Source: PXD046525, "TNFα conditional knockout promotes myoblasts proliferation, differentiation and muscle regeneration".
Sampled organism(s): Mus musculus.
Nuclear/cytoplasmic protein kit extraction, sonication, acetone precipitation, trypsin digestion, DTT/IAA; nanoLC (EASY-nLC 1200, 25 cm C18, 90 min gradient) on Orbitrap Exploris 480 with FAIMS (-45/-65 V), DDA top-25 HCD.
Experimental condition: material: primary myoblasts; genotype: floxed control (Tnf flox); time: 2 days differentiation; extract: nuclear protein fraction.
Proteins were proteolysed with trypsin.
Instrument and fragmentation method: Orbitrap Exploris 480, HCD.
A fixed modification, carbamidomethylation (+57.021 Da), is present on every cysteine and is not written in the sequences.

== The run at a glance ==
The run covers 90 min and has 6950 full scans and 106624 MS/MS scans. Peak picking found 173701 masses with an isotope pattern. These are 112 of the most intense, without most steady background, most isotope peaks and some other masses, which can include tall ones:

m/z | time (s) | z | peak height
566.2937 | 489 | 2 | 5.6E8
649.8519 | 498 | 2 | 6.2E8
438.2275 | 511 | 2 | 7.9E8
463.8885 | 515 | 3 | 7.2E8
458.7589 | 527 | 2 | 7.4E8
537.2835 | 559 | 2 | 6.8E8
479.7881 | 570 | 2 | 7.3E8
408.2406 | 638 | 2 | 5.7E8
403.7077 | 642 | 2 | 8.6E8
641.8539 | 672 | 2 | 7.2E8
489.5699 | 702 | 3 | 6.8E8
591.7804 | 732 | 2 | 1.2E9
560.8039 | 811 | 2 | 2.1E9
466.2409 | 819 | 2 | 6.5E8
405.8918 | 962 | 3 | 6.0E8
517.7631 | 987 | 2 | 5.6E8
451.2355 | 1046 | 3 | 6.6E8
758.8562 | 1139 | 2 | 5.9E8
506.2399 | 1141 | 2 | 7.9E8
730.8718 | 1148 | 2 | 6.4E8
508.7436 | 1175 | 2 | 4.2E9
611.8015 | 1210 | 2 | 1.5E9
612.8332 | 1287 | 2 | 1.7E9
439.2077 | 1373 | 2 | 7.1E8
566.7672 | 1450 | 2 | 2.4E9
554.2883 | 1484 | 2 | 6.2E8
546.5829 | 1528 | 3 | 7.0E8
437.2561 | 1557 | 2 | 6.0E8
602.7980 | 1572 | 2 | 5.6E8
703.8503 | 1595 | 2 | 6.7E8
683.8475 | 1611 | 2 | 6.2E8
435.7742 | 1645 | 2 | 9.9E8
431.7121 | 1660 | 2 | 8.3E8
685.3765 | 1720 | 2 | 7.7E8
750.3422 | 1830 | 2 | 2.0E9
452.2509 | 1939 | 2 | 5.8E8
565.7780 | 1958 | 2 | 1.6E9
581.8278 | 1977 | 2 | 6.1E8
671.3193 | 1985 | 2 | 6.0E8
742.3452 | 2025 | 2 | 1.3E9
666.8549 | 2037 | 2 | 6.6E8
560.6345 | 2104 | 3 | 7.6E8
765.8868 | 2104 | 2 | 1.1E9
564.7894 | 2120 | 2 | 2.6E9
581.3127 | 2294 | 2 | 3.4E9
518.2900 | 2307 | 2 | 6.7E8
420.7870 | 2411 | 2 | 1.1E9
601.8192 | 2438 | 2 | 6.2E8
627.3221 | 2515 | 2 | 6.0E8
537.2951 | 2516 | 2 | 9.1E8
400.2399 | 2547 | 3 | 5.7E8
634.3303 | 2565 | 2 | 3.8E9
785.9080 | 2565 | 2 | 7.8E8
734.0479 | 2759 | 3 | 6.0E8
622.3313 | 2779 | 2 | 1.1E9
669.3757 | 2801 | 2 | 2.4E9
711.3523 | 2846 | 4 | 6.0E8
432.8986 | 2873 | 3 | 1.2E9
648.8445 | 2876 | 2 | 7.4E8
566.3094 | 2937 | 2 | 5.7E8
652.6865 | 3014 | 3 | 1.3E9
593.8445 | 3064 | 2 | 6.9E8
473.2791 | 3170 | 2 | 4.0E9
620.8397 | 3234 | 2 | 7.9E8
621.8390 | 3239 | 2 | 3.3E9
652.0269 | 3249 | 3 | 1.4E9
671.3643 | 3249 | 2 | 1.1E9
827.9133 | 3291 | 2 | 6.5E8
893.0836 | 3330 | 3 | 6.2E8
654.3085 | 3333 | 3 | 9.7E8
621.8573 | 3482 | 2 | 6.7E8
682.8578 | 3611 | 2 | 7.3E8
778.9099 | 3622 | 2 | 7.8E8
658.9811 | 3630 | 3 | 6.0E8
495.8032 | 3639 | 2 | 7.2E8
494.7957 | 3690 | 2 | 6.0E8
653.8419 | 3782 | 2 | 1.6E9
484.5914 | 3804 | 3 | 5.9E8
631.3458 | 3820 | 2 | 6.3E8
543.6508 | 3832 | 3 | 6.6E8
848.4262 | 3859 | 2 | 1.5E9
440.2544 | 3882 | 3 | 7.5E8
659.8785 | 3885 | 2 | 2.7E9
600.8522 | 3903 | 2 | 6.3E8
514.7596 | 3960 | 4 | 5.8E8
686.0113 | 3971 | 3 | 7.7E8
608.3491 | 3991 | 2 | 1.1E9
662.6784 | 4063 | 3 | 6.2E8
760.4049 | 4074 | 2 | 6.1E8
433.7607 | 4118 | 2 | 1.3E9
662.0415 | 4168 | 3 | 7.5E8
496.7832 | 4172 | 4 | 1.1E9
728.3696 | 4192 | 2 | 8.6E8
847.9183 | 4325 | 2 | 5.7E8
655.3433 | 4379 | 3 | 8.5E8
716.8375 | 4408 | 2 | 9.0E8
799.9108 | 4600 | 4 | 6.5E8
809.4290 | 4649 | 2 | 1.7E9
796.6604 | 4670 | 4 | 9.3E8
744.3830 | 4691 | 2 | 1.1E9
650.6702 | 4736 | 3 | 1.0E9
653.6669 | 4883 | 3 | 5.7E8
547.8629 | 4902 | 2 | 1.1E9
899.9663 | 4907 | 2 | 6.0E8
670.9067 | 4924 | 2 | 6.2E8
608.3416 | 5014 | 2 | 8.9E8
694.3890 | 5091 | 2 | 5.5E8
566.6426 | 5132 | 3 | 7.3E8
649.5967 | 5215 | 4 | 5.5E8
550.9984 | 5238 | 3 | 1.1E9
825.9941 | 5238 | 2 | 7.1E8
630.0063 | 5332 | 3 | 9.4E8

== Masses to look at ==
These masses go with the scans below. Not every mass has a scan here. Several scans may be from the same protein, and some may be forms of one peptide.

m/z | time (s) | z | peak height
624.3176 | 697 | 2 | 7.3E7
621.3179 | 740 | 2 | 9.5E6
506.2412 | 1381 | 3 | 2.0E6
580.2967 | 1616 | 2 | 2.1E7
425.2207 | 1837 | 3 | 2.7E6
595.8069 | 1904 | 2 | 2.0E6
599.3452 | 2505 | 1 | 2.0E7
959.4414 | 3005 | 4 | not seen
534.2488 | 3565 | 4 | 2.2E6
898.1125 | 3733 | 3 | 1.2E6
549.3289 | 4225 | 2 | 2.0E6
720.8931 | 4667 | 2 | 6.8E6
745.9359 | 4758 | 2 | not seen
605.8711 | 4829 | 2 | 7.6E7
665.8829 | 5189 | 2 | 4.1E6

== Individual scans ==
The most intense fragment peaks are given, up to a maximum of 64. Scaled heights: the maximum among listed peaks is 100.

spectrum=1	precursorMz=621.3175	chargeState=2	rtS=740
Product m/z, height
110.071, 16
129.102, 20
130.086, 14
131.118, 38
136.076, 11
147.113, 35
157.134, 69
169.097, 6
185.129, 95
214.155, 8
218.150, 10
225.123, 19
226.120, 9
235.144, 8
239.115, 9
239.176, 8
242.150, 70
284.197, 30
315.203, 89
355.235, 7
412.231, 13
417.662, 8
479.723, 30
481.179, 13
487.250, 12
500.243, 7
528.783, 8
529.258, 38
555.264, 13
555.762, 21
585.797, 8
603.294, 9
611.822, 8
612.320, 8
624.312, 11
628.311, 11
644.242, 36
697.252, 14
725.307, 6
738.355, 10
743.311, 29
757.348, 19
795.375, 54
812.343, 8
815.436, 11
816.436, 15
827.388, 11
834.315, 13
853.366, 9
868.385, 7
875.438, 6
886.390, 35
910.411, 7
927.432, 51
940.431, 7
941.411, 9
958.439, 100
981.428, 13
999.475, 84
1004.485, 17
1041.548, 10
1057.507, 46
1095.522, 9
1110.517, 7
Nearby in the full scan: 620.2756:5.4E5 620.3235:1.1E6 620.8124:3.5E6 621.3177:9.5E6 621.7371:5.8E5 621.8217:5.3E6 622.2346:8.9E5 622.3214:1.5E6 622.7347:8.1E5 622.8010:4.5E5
Fragment annotation: 147.113 (y1 +K), 218.150 (y2 +A), 315.203 (y3 +P), 487.250 (y5 +GD), 624.312 (y6 +H), 738.355 (y7 +N), 795.375 (y8 +G), 958.439 (y9 +Y), 479.723 (y9^2), 1057.507 (y10 +V), 529.258 (y10^2), 585.797 (y11^2 +L), 185.129 (b2 +AL), 284.197 (b3 +V), 927.432 (b9), 1095.522 (b11 +PA), 129.102 (y1-H2O), 130.086 (y1-NH3), 940.431 (y9-H2O), 941.411 (y9-NH3), 910.411 (b9-NH3), 157.134 (a2), 169.097 (int(PA)), 110.071 (imm H), 136.076 (imm Y)
Top candidate: ALVYGNHGDPAK
Assignment confidence: 0.99
Source protein: Enoyl-[acyl-carrier-protein] reductase, mitochondrial (Mecr, Q9DCS3)

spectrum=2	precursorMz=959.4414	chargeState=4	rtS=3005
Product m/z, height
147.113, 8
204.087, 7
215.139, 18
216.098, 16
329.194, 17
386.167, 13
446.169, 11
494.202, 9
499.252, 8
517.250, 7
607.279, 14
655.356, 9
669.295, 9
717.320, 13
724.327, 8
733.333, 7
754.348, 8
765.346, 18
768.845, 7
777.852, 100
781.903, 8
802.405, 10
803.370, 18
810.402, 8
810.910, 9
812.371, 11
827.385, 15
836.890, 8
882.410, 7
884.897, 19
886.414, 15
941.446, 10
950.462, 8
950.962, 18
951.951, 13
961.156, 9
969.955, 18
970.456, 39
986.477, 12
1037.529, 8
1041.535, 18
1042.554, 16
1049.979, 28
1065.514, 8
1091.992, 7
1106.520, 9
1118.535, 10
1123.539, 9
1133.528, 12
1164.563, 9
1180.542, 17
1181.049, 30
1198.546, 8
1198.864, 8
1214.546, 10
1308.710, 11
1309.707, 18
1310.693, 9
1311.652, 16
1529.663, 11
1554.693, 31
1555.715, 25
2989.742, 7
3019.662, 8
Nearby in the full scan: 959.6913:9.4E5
Fragment annotation: 147.113 (y1 +K), 886.414 (y8), 1214.546 (y12), 1554.693 (y16), 777.852 (y16^2), 827.385 (y17^2 +V), 884.897 (y18^2 +D), 941.446 (y19^2 +L), 969.955 (y20^2 +G), 1049.979 (y21^2 +C), 1106.520 (y22^2 +L), 733.333 (b14^2), 812.371 (b16^2 +SA), 768.845 (y16-H2O^2), 1133.528 (y23-NH3^2), 724.327 (b14-H2O^2), 803.370 (b16-H2O^2), 1180.542 (b23-H2O^2), 1181.049 (b23-NH3^2), 215.139 (a2), 216.098 (int(SQ)), 446.169 (int(CGLD)), 970.456 (y20^2 M+1)
Top candidate: ELSSGQDVAHSPQESALCGLDVPGGEAAADGGHCLSQK
Assignment confidence: 0.90
Source protein: RNA N(6)-adenosine-methyltransferase METTL16 (Mettl16, Q9CQG2)

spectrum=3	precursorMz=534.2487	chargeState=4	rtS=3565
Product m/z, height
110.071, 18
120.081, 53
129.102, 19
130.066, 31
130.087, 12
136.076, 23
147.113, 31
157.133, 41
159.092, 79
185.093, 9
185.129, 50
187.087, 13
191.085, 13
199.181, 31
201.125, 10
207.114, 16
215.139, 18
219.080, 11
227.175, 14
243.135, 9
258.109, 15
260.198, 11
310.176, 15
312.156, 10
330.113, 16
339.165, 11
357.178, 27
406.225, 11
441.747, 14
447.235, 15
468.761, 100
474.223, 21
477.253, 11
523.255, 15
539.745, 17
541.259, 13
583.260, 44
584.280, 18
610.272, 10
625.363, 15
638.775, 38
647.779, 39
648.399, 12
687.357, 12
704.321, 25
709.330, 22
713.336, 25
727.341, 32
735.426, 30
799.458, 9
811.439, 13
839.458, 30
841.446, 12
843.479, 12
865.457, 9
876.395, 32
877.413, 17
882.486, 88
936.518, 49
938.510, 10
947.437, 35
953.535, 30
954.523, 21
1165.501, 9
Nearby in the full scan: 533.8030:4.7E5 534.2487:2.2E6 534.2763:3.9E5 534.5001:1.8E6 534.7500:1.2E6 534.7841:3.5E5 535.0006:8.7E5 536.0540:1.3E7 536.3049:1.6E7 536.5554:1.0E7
Fragment annotation: 147.113 (y1 +K), 310.176 (y2 +Y), 447.235 (y3 +H), 713.336 (y5 +EH), 876.395 (y6 +Y), 947.437 (y7 +A), 474.223 (y7^2), 539.745 (y8^2 +M), 1165.501 (y9 +S), 583.260 (y9^2), 647.779 (y10^2 +E), 704.321 (y11^2 +L), 258.109 (b2 +QE), 357.178 (b3 +V), 541.259 (b5 +PS), 727.341 (b6 +W), 129.102 (y1-H2O), 130.087 (y1-NH3), 638.775 (y10-H2O^2), 339.165 (b3-H2O), 523.255 (b5-H2O), 709.330 (b6-H2O), 185.093 (int(PS)), 191.085 (int(SM-CO)), 215.139 (int(LE-CO)), 219.080 (int(SM)), 243.135 (int(LE)), 110.071 (imm H), 136.076 (imm Y), 159.092 (imm W)
Top candidate: QEVPSWLESMAYEHHYK
Assignment confidence: 0.99
Source protein: ATP-dependent RNA helicase DDX3Y (Ddx3y, Q62095)

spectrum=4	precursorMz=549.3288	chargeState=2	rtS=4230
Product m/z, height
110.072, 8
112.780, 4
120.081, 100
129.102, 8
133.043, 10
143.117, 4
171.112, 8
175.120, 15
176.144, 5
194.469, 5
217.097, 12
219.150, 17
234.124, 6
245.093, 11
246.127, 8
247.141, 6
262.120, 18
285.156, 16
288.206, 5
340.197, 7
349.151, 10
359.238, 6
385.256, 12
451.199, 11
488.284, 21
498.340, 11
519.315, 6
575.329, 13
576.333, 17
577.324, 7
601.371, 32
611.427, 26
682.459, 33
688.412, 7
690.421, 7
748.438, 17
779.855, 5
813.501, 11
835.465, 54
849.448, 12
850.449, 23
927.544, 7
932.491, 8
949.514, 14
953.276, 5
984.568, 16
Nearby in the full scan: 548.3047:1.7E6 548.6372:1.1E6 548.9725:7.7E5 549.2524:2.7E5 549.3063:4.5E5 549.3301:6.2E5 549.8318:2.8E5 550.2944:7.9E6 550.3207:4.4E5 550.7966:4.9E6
Fragment annotation: 175.120 (y1 +R), 288.206 (y2 +L), 385.256 (y3 +P), 498.340 (y4 +L), 611.427 (y5 +L), 682.459 (y6 +A), 813.501 (y7 +M), 927.544 (y8 +N), 984.568 (y9 +G), 171.112 (b2 +IG), 285.156 (b3 +N), 143.117 (a2)
Top candidate: IGNMALLPLR
Assignment confidence: 0.99
Source protein: Actin-related protein 2/3 complex subunit 3 (Arpc3, Q9JM76)

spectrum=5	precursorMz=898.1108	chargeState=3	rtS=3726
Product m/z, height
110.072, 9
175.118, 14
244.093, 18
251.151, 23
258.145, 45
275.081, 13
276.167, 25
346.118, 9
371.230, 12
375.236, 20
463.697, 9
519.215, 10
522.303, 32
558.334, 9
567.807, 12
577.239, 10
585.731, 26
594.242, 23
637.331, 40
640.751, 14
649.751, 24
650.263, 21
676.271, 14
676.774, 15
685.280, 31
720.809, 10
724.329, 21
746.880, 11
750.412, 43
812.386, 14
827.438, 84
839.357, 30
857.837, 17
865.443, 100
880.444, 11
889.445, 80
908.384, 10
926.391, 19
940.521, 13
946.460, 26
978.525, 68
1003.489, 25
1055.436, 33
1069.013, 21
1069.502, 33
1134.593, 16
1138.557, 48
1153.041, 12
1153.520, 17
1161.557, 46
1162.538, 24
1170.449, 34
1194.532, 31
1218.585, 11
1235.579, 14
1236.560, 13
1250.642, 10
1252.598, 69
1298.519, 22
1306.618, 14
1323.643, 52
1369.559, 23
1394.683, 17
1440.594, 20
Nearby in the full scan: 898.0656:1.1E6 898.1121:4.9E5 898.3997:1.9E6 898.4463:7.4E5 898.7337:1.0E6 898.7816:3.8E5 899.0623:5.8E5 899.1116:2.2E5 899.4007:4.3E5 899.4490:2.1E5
Fragment annotation: 175.118 (y1 +R), 558.334 (y6), 827.438 (y9 +PGD), 940.521 (y10 +L), 1134.593 (y12 +GH), 567.807 (y12^2), 746.880 (y16^2), 889.445 (y19^2 +PST), 946.460 (y20^2 +N), 1003.489 (y21^2 +N), 1069.013 (y22^2 +M), 1161.557 (y24^2 +GQ), 258.145 (b3 +SGL), 371.230 (b4 +L), 880.444 (y19-H2O^2), 1153.041 (y24-NH3^2), 244.093 (int(GDA)), 110.072 (imm H)
Top candidate: SGLLGQMNNPSTSGVN[Deamidated]GHLPGDALAAGR
Assignment confidence: 0.85
Source protein: Mediator of RNA polymerase II transcription subunit 4 (Med4, Q9CQA5)

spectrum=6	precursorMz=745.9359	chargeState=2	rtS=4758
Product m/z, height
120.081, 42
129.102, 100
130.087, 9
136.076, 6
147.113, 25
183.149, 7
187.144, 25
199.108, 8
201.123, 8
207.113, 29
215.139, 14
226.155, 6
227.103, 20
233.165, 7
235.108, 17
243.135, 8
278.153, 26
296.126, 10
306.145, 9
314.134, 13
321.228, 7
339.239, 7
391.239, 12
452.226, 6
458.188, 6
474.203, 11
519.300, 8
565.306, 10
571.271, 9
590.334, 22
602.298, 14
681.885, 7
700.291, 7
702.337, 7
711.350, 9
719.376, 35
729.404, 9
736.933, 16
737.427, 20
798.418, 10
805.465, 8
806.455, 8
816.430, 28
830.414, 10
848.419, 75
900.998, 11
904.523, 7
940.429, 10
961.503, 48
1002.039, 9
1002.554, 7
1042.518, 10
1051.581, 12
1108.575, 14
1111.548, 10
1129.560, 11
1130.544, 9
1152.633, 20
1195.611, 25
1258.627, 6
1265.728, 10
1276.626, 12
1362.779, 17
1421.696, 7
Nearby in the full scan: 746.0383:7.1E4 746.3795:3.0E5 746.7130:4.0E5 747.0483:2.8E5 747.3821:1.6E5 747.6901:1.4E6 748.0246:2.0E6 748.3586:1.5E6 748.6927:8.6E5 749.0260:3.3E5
Fragment annotation: 147.113 (y1 +K), 278.153 (y2 +M), 904.523 (y8), 1051.581 (y9 +F), 1152.633 (y10 +T), 1265.728 (y11 +I), 1362.779 (y12 +P), 681.885 (y12^2), 226.155 (b2 +KP), 339.239 (b3 +I), 129.102 (y1-H2O), 130.087 (y1-NH3), 321.228 (b3-H2O), 736.933 (precursor-H2O^2), 737.427 (precursor-NH3^2), 120.081 (imm F)
Top candidate: KPITFVVLESVMK
Assignment confidence: 0.99
Source protein: RNA N(6)-adenosine-methyltransferase METTL16 (Mettl16, Q9CQG2)
Likely interfering peptide: TLKPGTMSPESFLEEAQIMK, charge 3, m/z 746.38; its peaks: 215.139 (b2), 391.239 (y3), 590.334 (y5), 719.376 (y6), 816.430 (b8), 848.419 (y7), 961.503 (y8), 1042.518 (b10), 1108.575 (y9), 1129.560 (b11), 1195.611 (y10), 1276.626 (b12), 1421.696 (y12)

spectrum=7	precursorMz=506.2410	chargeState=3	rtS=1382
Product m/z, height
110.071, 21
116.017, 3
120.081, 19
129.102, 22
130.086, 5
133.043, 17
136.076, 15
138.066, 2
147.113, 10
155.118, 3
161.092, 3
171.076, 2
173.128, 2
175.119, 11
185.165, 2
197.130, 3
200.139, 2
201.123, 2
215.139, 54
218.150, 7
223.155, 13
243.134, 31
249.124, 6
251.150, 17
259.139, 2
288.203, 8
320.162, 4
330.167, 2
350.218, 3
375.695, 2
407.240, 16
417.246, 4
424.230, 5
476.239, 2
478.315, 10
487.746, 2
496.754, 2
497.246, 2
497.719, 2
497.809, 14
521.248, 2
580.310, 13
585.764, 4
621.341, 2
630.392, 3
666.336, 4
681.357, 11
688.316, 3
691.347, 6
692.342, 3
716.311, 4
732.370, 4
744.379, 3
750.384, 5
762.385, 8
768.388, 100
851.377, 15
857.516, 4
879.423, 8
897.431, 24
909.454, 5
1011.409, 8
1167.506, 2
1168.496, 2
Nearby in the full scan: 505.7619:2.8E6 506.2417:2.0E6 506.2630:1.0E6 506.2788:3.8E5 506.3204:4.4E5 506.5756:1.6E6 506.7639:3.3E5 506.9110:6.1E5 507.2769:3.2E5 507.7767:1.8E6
Fragment annotation: 147.113 (y1 +K), 218.150 (y2 +A), 476.239 (y4 +EE), 688.316 (y6 +T[Dehydrated]E), 851.377 (y7 +Y), 1011.409 (y8 +C), 1167.506 (y10 +GV), 251.150 (b2 +HL), 350.218 (b3 +V), 407.240 (b4 +G), 666.336 (b6 +VC), 521.248 (b9^2 +YT[Dehydrated]E), 585.764 (b10^2 +E), 129.102 (y1-H2O), 130.086 (y1-NH3), 200.139 (y2-H2O), 201.123 (y2-NH3), 330.167 (y3-NH3), 223.155 (a2), 110.071 (imm H), 133.043 (imm C(cam)), 136.076 (imm Y)
Top candidate: HLVGVCYT[Dehydrated]EEEAK
Assignment confidence: 0.65
Runners-up: HLVGVCYTE[Dehydrated]EEAK (0.25)
Source protein: Cytochrome c1, heme protein, mitochondrial (Cyc1, Q9D0M3)

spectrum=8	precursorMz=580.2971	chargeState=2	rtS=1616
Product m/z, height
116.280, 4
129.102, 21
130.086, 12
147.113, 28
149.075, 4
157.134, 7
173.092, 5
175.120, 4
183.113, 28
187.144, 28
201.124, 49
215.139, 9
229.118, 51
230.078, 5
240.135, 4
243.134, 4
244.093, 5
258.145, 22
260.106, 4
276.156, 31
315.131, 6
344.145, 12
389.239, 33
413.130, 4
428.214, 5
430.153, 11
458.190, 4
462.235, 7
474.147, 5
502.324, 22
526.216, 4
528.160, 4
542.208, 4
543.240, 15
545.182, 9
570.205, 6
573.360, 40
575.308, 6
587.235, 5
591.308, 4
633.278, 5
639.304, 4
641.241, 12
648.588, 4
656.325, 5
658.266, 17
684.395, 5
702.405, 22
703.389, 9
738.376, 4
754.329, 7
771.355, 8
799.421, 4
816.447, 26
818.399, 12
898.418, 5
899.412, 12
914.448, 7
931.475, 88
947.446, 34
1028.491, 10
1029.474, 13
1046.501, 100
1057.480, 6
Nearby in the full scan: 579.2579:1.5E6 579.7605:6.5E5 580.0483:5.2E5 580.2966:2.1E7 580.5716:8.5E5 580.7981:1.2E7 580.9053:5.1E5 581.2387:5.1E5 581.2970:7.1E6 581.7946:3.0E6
Fragment annotation: 147.113 (y1 +K), 276.156 (y2 +E), 389.239 (y3 +I), 502.324 (y4 +L), 573.360 (y5 +A), 702.405 (y6 +E), 816.447 (y7 +N), 931.475 (y8 +D), 1046.501 (y9 +D), 229.118 (b2 +LD), 344.145 (b3 +D), 458.190 (b4 +N), 587.235 (b5 +E), 658.266 (b6 +A), 771.355 (b7 +L), 129.102 (y1-H2O), 130.086 (y1-NH3), 258.145 (y2-H2O), 684.395 (y6-H2O), 799.421 (y7-NH3), 914.448 (y8-NH3), 1028.491 (y9-H2O), 1029.474 (y9-NH3), 570.205 (b5-NH3), 641.241 (b6-NH3), 754.329 (b7-NH3), 201.124 (a2), 215.139 (int(IE-CO)), 230.078 (int(DN)), 243.134 (int(IE)), 244.093 (int(NE)), 315.131 (int(NEA)), 428.214 (int(NEAL)), 474.147 (int(DDNE))
Top candidate: LDDNEALIEK
Assignment confidence: 0.99
Source protein: Signal recognition particle subunit SRP54 (Srp54, P14576)

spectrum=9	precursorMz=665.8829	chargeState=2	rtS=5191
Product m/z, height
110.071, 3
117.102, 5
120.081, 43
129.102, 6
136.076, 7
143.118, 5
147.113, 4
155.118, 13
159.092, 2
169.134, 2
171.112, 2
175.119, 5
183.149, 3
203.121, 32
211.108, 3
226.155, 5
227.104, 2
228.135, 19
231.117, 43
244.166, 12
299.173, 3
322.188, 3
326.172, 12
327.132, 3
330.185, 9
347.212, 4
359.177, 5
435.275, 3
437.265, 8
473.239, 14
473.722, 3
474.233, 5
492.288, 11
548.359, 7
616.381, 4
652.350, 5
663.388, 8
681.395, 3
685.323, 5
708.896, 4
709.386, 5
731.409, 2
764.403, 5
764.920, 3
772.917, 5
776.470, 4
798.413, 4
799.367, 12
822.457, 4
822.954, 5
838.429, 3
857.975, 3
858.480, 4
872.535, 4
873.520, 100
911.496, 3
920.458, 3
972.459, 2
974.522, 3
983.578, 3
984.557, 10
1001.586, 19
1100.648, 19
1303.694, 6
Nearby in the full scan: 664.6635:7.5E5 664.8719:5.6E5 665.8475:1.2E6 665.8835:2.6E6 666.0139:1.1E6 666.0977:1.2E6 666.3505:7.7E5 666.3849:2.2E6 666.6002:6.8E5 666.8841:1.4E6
Fragment annotation: 175.119 (y1 +R), 322.188 (y2 +F), 435.275 (y3 +I), 548.359 (y4 +L), 663.388 (y5 +N[Deamidated]), 776.470 (y6 +I), 873.520 (y7 +P), 437.265 (y7^2), 1001.586 (y8 +Q), 1100.648 (y9 +V), 231.117 (b2 +VM), 330.185 (b3 +V), 984.557 (y8-NH3), 203.121 (a2), 228.135 (int(VQ)), 326.172 (int(PIN[Deamidated])), 359.177 (int(MVQ)), 120.081 (imm F)
Top candidate: VMVQPIN[Deamidated]LIFR
Assignment confidence: 0.99
Source protein: Small nuclear ribonucleoprotein E (Snrpe, P62305)

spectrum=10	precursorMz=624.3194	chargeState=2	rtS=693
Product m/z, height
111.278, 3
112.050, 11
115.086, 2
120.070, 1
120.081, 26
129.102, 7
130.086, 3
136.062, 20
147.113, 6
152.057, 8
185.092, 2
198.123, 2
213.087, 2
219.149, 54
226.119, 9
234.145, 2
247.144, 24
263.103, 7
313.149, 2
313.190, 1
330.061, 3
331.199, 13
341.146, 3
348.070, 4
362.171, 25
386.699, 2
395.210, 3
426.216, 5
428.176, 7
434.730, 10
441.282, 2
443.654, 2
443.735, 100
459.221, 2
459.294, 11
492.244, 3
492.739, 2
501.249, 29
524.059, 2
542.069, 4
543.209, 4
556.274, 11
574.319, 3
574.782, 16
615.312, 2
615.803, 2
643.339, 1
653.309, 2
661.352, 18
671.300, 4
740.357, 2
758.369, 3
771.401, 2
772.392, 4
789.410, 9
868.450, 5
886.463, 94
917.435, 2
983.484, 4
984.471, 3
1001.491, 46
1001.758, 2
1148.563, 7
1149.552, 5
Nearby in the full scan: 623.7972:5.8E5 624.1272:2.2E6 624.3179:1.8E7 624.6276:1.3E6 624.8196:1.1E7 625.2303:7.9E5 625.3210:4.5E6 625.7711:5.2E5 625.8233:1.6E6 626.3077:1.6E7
Fragment annotation: 147.113 (y1 +K), 234.145 (y2 +S), 331.199 (y3 +P), 459.294 (y4 +K), 574.319 (y5 +D), 661.352 (y6 +S), 789.410 (y7 +Q), 395.210 (y7^2), 886.463 (y8 +P), 443.735 (y8^2), 1001.491 (y9 +D), 501.249 (y9^2), 1148.563 (y10 +F), 574.782 (y10^2), 247.144 (b2 +VF), 362.171 (b3 +D), 459.221 (b4 +P), 917.435 (b8), 129.102 (y1-H2O), 130.086 (y1-NH3), 313.190 (y3-H2O), 441.282 (y4-H2O), 643.339 (y6-H2O), 771.401 (y7-H2O), 386.699 (y7-NH3^2), 868.450 (y8-H2O), 434.730 (y8-H2O^2), 983.484 (y9-H2O), 984.471 (y9-NH3), 492.244 (y9-H2O^2), 492.739 (y9-NH3^2), 219.149 (a2), 615.312 (precursor-H2O^2), 615.803 (precursor-NH3^2), 185.092 (int(PS)), 198.123 (int(PQ-CO)), 213.087 (int(DP)), 226.119 (int(PQ)), 263.103 (int(FD)), 313.149 (int(PQS)), 341.146 (int(DPQ)), 428.176 (int(DPQS)), 556.274 (int(PQSDK)), 120.081 (imm F)
Top candidate: VFDPQSDKPSK
Assignment confidence: 0.99
Source protein: Actin-related protein 2/3 complex subunit 3 (Arpc3, Q9JM76)

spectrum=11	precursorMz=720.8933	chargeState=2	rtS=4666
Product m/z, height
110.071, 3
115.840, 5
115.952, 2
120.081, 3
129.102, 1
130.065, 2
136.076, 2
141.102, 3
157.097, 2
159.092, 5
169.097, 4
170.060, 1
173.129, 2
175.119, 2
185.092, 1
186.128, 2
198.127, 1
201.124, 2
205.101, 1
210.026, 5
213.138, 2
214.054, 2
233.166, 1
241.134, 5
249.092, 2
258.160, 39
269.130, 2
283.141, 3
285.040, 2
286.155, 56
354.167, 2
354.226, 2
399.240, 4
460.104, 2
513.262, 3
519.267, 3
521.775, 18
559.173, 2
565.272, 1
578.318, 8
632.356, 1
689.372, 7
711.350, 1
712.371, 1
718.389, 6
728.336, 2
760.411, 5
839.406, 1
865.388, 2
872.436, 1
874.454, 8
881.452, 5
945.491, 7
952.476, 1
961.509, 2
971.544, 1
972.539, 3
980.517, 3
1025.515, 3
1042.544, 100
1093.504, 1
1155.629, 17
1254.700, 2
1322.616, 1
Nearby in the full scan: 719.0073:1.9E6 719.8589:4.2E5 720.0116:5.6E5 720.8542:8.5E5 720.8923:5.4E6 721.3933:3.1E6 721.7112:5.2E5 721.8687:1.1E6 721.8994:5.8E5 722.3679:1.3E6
Fragment annotation: 175.119 (y1 +R), 519.267 (y4 +GTW), 632.356 (y5 +L), 689.372 (y6 +G), 760.411 (y7 +A), 874.454 (y8 +N), 945.491 (y9 +A), 1042.544 (y10 +P), 521.775 (y10^2), 1155.629 (y11 +I), 578.318 (y11^2), 1254.700 (y12 +V), 286.155 (b2 +WV), 399.240 (b3 +I), 1025.515 (y10-NH3), 513.262 (y10-NH3^2), 258.160 (a2), 712.371 (precursor-NH3^2), 141.102 (int(PA-CO)), 169.097 (int(PA)), 283.141 (int(PAN)), 159.092 (imm W)
Top candidate: WVIPANAGLGTWR
Assignment confidence: 0.99
Source protein: Enoyl-[acyl-carrier-protein] reductase, mitochondrial (Mecr, Q9DCS3)

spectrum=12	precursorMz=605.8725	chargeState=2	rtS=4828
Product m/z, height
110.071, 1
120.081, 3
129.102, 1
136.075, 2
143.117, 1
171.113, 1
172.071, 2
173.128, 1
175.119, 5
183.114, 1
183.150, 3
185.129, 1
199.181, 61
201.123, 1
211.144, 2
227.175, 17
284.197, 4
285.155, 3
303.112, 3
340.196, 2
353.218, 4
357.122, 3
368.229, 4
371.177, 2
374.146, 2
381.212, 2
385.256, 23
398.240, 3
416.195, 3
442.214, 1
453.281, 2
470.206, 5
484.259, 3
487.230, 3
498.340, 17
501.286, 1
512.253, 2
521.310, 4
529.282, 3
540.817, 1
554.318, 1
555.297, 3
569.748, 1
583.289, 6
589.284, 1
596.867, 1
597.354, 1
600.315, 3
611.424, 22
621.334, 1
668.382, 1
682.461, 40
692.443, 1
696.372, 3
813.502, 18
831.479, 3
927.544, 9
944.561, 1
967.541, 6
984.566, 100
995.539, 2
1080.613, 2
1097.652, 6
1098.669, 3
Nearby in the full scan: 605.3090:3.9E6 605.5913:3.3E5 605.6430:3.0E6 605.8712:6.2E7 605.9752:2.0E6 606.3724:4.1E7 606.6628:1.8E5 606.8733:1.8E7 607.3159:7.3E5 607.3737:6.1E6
Against scan 4, the neutral mass is about 113.09 Da heavier. Shared peaks include that scan's y1, y3, y4, y5, y6, y7, y8 and y9. Shifted by that mass: that scan's b2 to 284.197 (b3 here), b3 to 398.240 (b4 here).
Fragment annotation: 175.119 (y1 +R), 385.256 (y3 +PL), 498.340 (y4 +L), 611.424 (y5 +L), 682.461 (y6 +A), 813.502 (y7 +M), 927.544 (y8 +N), 984.566 (y9 +G), 1097.652 (y10 +I), 227.175 (b2 +LI), 284.197 (b3 +G), 398.240 (b4 +N), 529.282 (b5 +M), 600.315 (b6 +A), 368.229 (y3-NH3), 967.541 (y9-NH3), 540.817 (y10-NH3^2), 381.212 (b4-NH3), 512.253 (b5-NH3), 583.289 (b6-NH3), 696.372 (b7-NH3), 199.181 (a2), 501.286 (a5), 596.867 (precursor-H2O^2), 597.354 (precursor-NH3^2), 143.117 (int(IG-CO)), 171.113 (int(IG)), 172.071 (int(GN)), 183.150 (int(LP-CO)), 185.129 (int(AL)), 211.144 (int(LP)), 285.155 (int(IGN)), 303.112 (int(GNM)), 374.146 (int(GNMA)), 416.195 (int(IGNM))
Top candidate: LIGNMALLPLR
Assignment confidence: 0.99
Source protein: Actin-related protein 2/3 complex subunit 3 (Arpc3, Q9JM76)

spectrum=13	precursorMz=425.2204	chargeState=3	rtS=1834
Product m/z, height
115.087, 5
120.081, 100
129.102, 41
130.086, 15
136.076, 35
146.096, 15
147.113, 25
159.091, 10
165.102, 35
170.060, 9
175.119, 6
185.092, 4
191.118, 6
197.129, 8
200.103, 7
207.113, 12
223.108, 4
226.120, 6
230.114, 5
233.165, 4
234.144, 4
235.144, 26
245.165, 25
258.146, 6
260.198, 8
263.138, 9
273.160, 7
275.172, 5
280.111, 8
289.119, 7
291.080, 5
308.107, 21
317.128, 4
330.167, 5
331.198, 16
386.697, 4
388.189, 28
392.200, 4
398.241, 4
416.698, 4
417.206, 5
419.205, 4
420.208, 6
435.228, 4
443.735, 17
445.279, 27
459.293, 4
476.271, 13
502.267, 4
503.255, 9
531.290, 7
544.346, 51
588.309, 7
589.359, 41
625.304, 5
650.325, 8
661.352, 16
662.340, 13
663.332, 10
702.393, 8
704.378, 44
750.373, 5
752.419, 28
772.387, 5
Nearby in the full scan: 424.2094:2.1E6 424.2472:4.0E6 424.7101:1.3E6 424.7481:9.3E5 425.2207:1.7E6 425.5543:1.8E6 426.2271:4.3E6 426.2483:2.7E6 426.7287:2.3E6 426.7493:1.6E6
Relative to scan 10, the neutral mass is about 26.02 Da heavier. The peaks in common include that scan's y1, y2, y3, y4, y6 and y8^2. Shifted by that mass: that scan's b2 to 273.160, b3 to 388.189.
Fragment annotation: 147.113 (y1 +K), 234.144 (y2 +S), 331.198 (y3 +P), 459.293 (y4 +K), 661.352 (y6 +SD), 443.735 (y8^2 +PQ), 273.160 (b2 +[Delta:H(2)C(2)]-VF), 388.189 (b3 +D), 129.102 (y1-H2O), 130.086 (y1-NH3), 772.387 (y7-NH3), 386.697 (y7-NH3^2), 245.165 (a2), 120.081 (imm F)
Top candidate: [Delta:H(2)C(2)]-VFDPQSDKPSK
Assignment confidence: 0.85
Source protein: Actin-related protein 2/3 complex subunit 3 (Arpc3, Q9JM76)

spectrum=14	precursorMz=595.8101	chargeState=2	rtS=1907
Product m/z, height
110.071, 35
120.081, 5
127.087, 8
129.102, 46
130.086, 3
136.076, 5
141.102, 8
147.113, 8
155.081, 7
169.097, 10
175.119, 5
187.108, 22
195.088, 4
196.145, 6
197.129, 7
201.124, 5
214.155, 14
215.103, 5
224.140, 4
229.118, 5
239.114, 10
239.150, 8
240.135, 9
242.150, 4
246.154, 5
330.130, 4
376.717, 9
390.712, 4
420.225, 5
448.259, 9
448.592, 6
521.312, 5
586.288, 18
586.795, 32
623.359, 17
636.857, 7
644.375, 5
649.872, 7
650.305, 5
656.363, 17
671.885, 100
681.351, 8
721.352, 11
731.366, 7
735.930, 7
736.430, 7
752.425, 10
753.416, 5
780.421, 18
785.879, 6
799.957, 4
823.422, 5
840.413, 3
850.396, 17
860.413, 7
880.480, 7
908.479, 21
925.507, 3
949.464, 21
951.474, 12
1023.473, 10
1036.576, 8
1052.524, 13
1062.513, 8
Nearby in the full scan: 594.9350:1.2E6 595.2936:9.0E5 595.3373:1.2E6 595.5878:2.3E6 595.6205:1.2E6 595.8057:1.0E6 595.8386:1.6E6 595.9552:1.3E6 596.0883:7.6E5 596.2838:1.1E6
Fragment annotation: 147.113 (y1 +K), 420.225 (y3 +SW), 721.352 (y6 +ATE), 850.396 (y7 +E), 949.464 (y8 +V), 242.150 (b2 +QI), 129.102 (y1-H2O), 130.086 (y1-NH3), 224.140 (b2-H2O), 840.413 (b8-H2O), 214.155 (a2)
Top candidate: QIVEATESWK
Assignment confidence: 0.99
Source protein: Intercellular adhesion molecule 2 (Icam2, P35330)

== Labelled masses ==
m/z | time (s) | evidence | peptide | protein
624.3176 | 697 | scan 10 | VFDPQSDKPSK | Arpc3
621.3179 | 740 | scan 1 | ALVYGNHGDPAK | Mecr
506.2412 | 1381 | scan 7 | HLVGVCYT[Dehydrated]EEEAK (site uncertain) | Cyc1
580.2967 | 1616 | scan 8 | LDDNEALIEK | Srp54
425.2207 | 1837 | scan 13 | [Delta:H(2)C(2)]-VFDPQSDKPSK | Arpc3
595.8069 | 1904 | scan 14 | QIVEATESWK | Icam2
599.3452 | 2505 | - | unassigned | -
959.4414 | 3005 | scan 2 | ELSSGQDVAHSPQESALCGLDVPGGEAAADGGHCLSQK | Mettl16
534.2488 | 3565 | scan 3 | QEVPSWLESMAYEHHYK | Ddx3y
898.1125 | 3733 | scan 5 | SGLLGQMNNPSTSGVN[Deamidated]GHLPGDALAAGR | Med4
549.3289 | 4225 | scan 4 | IGNMALLPLR | Arpc3
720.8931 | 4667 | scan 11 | WVIPANAGLGTWR | Mecr
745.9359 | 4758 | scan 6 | KPITFVVLESVMK | Mettl16
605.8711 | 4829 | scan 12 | LIGNMALLPLR | Arpc3
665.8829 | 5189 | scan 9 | VMVQPIN[Deamidated]LIFR | Snrpe

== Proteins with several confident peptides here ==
- Scans 1 and 11: 2 peptides of Enoyl-[acyl-carrier-protein] reductase, mitochondrial (Mecr, Q9DCS3). These scans cover residues 45-56 and 127-139 of its 373 residues.
- Scans 2 and 6: 2 peptides of RNA N(6)-adenosine-methyltransferase METTL16 (Mettl16, Q9CQG2). These scans cover residues 310-322 and 415-452 of its 553 residues.
- Scans 4, 10, 12 and 13: 3 peptides of Actin-related protein 2/3 complex subunit 3 (Arpc3, Q9JM76). These scans cover residues 15-25 and 148-158 of its 178 residues.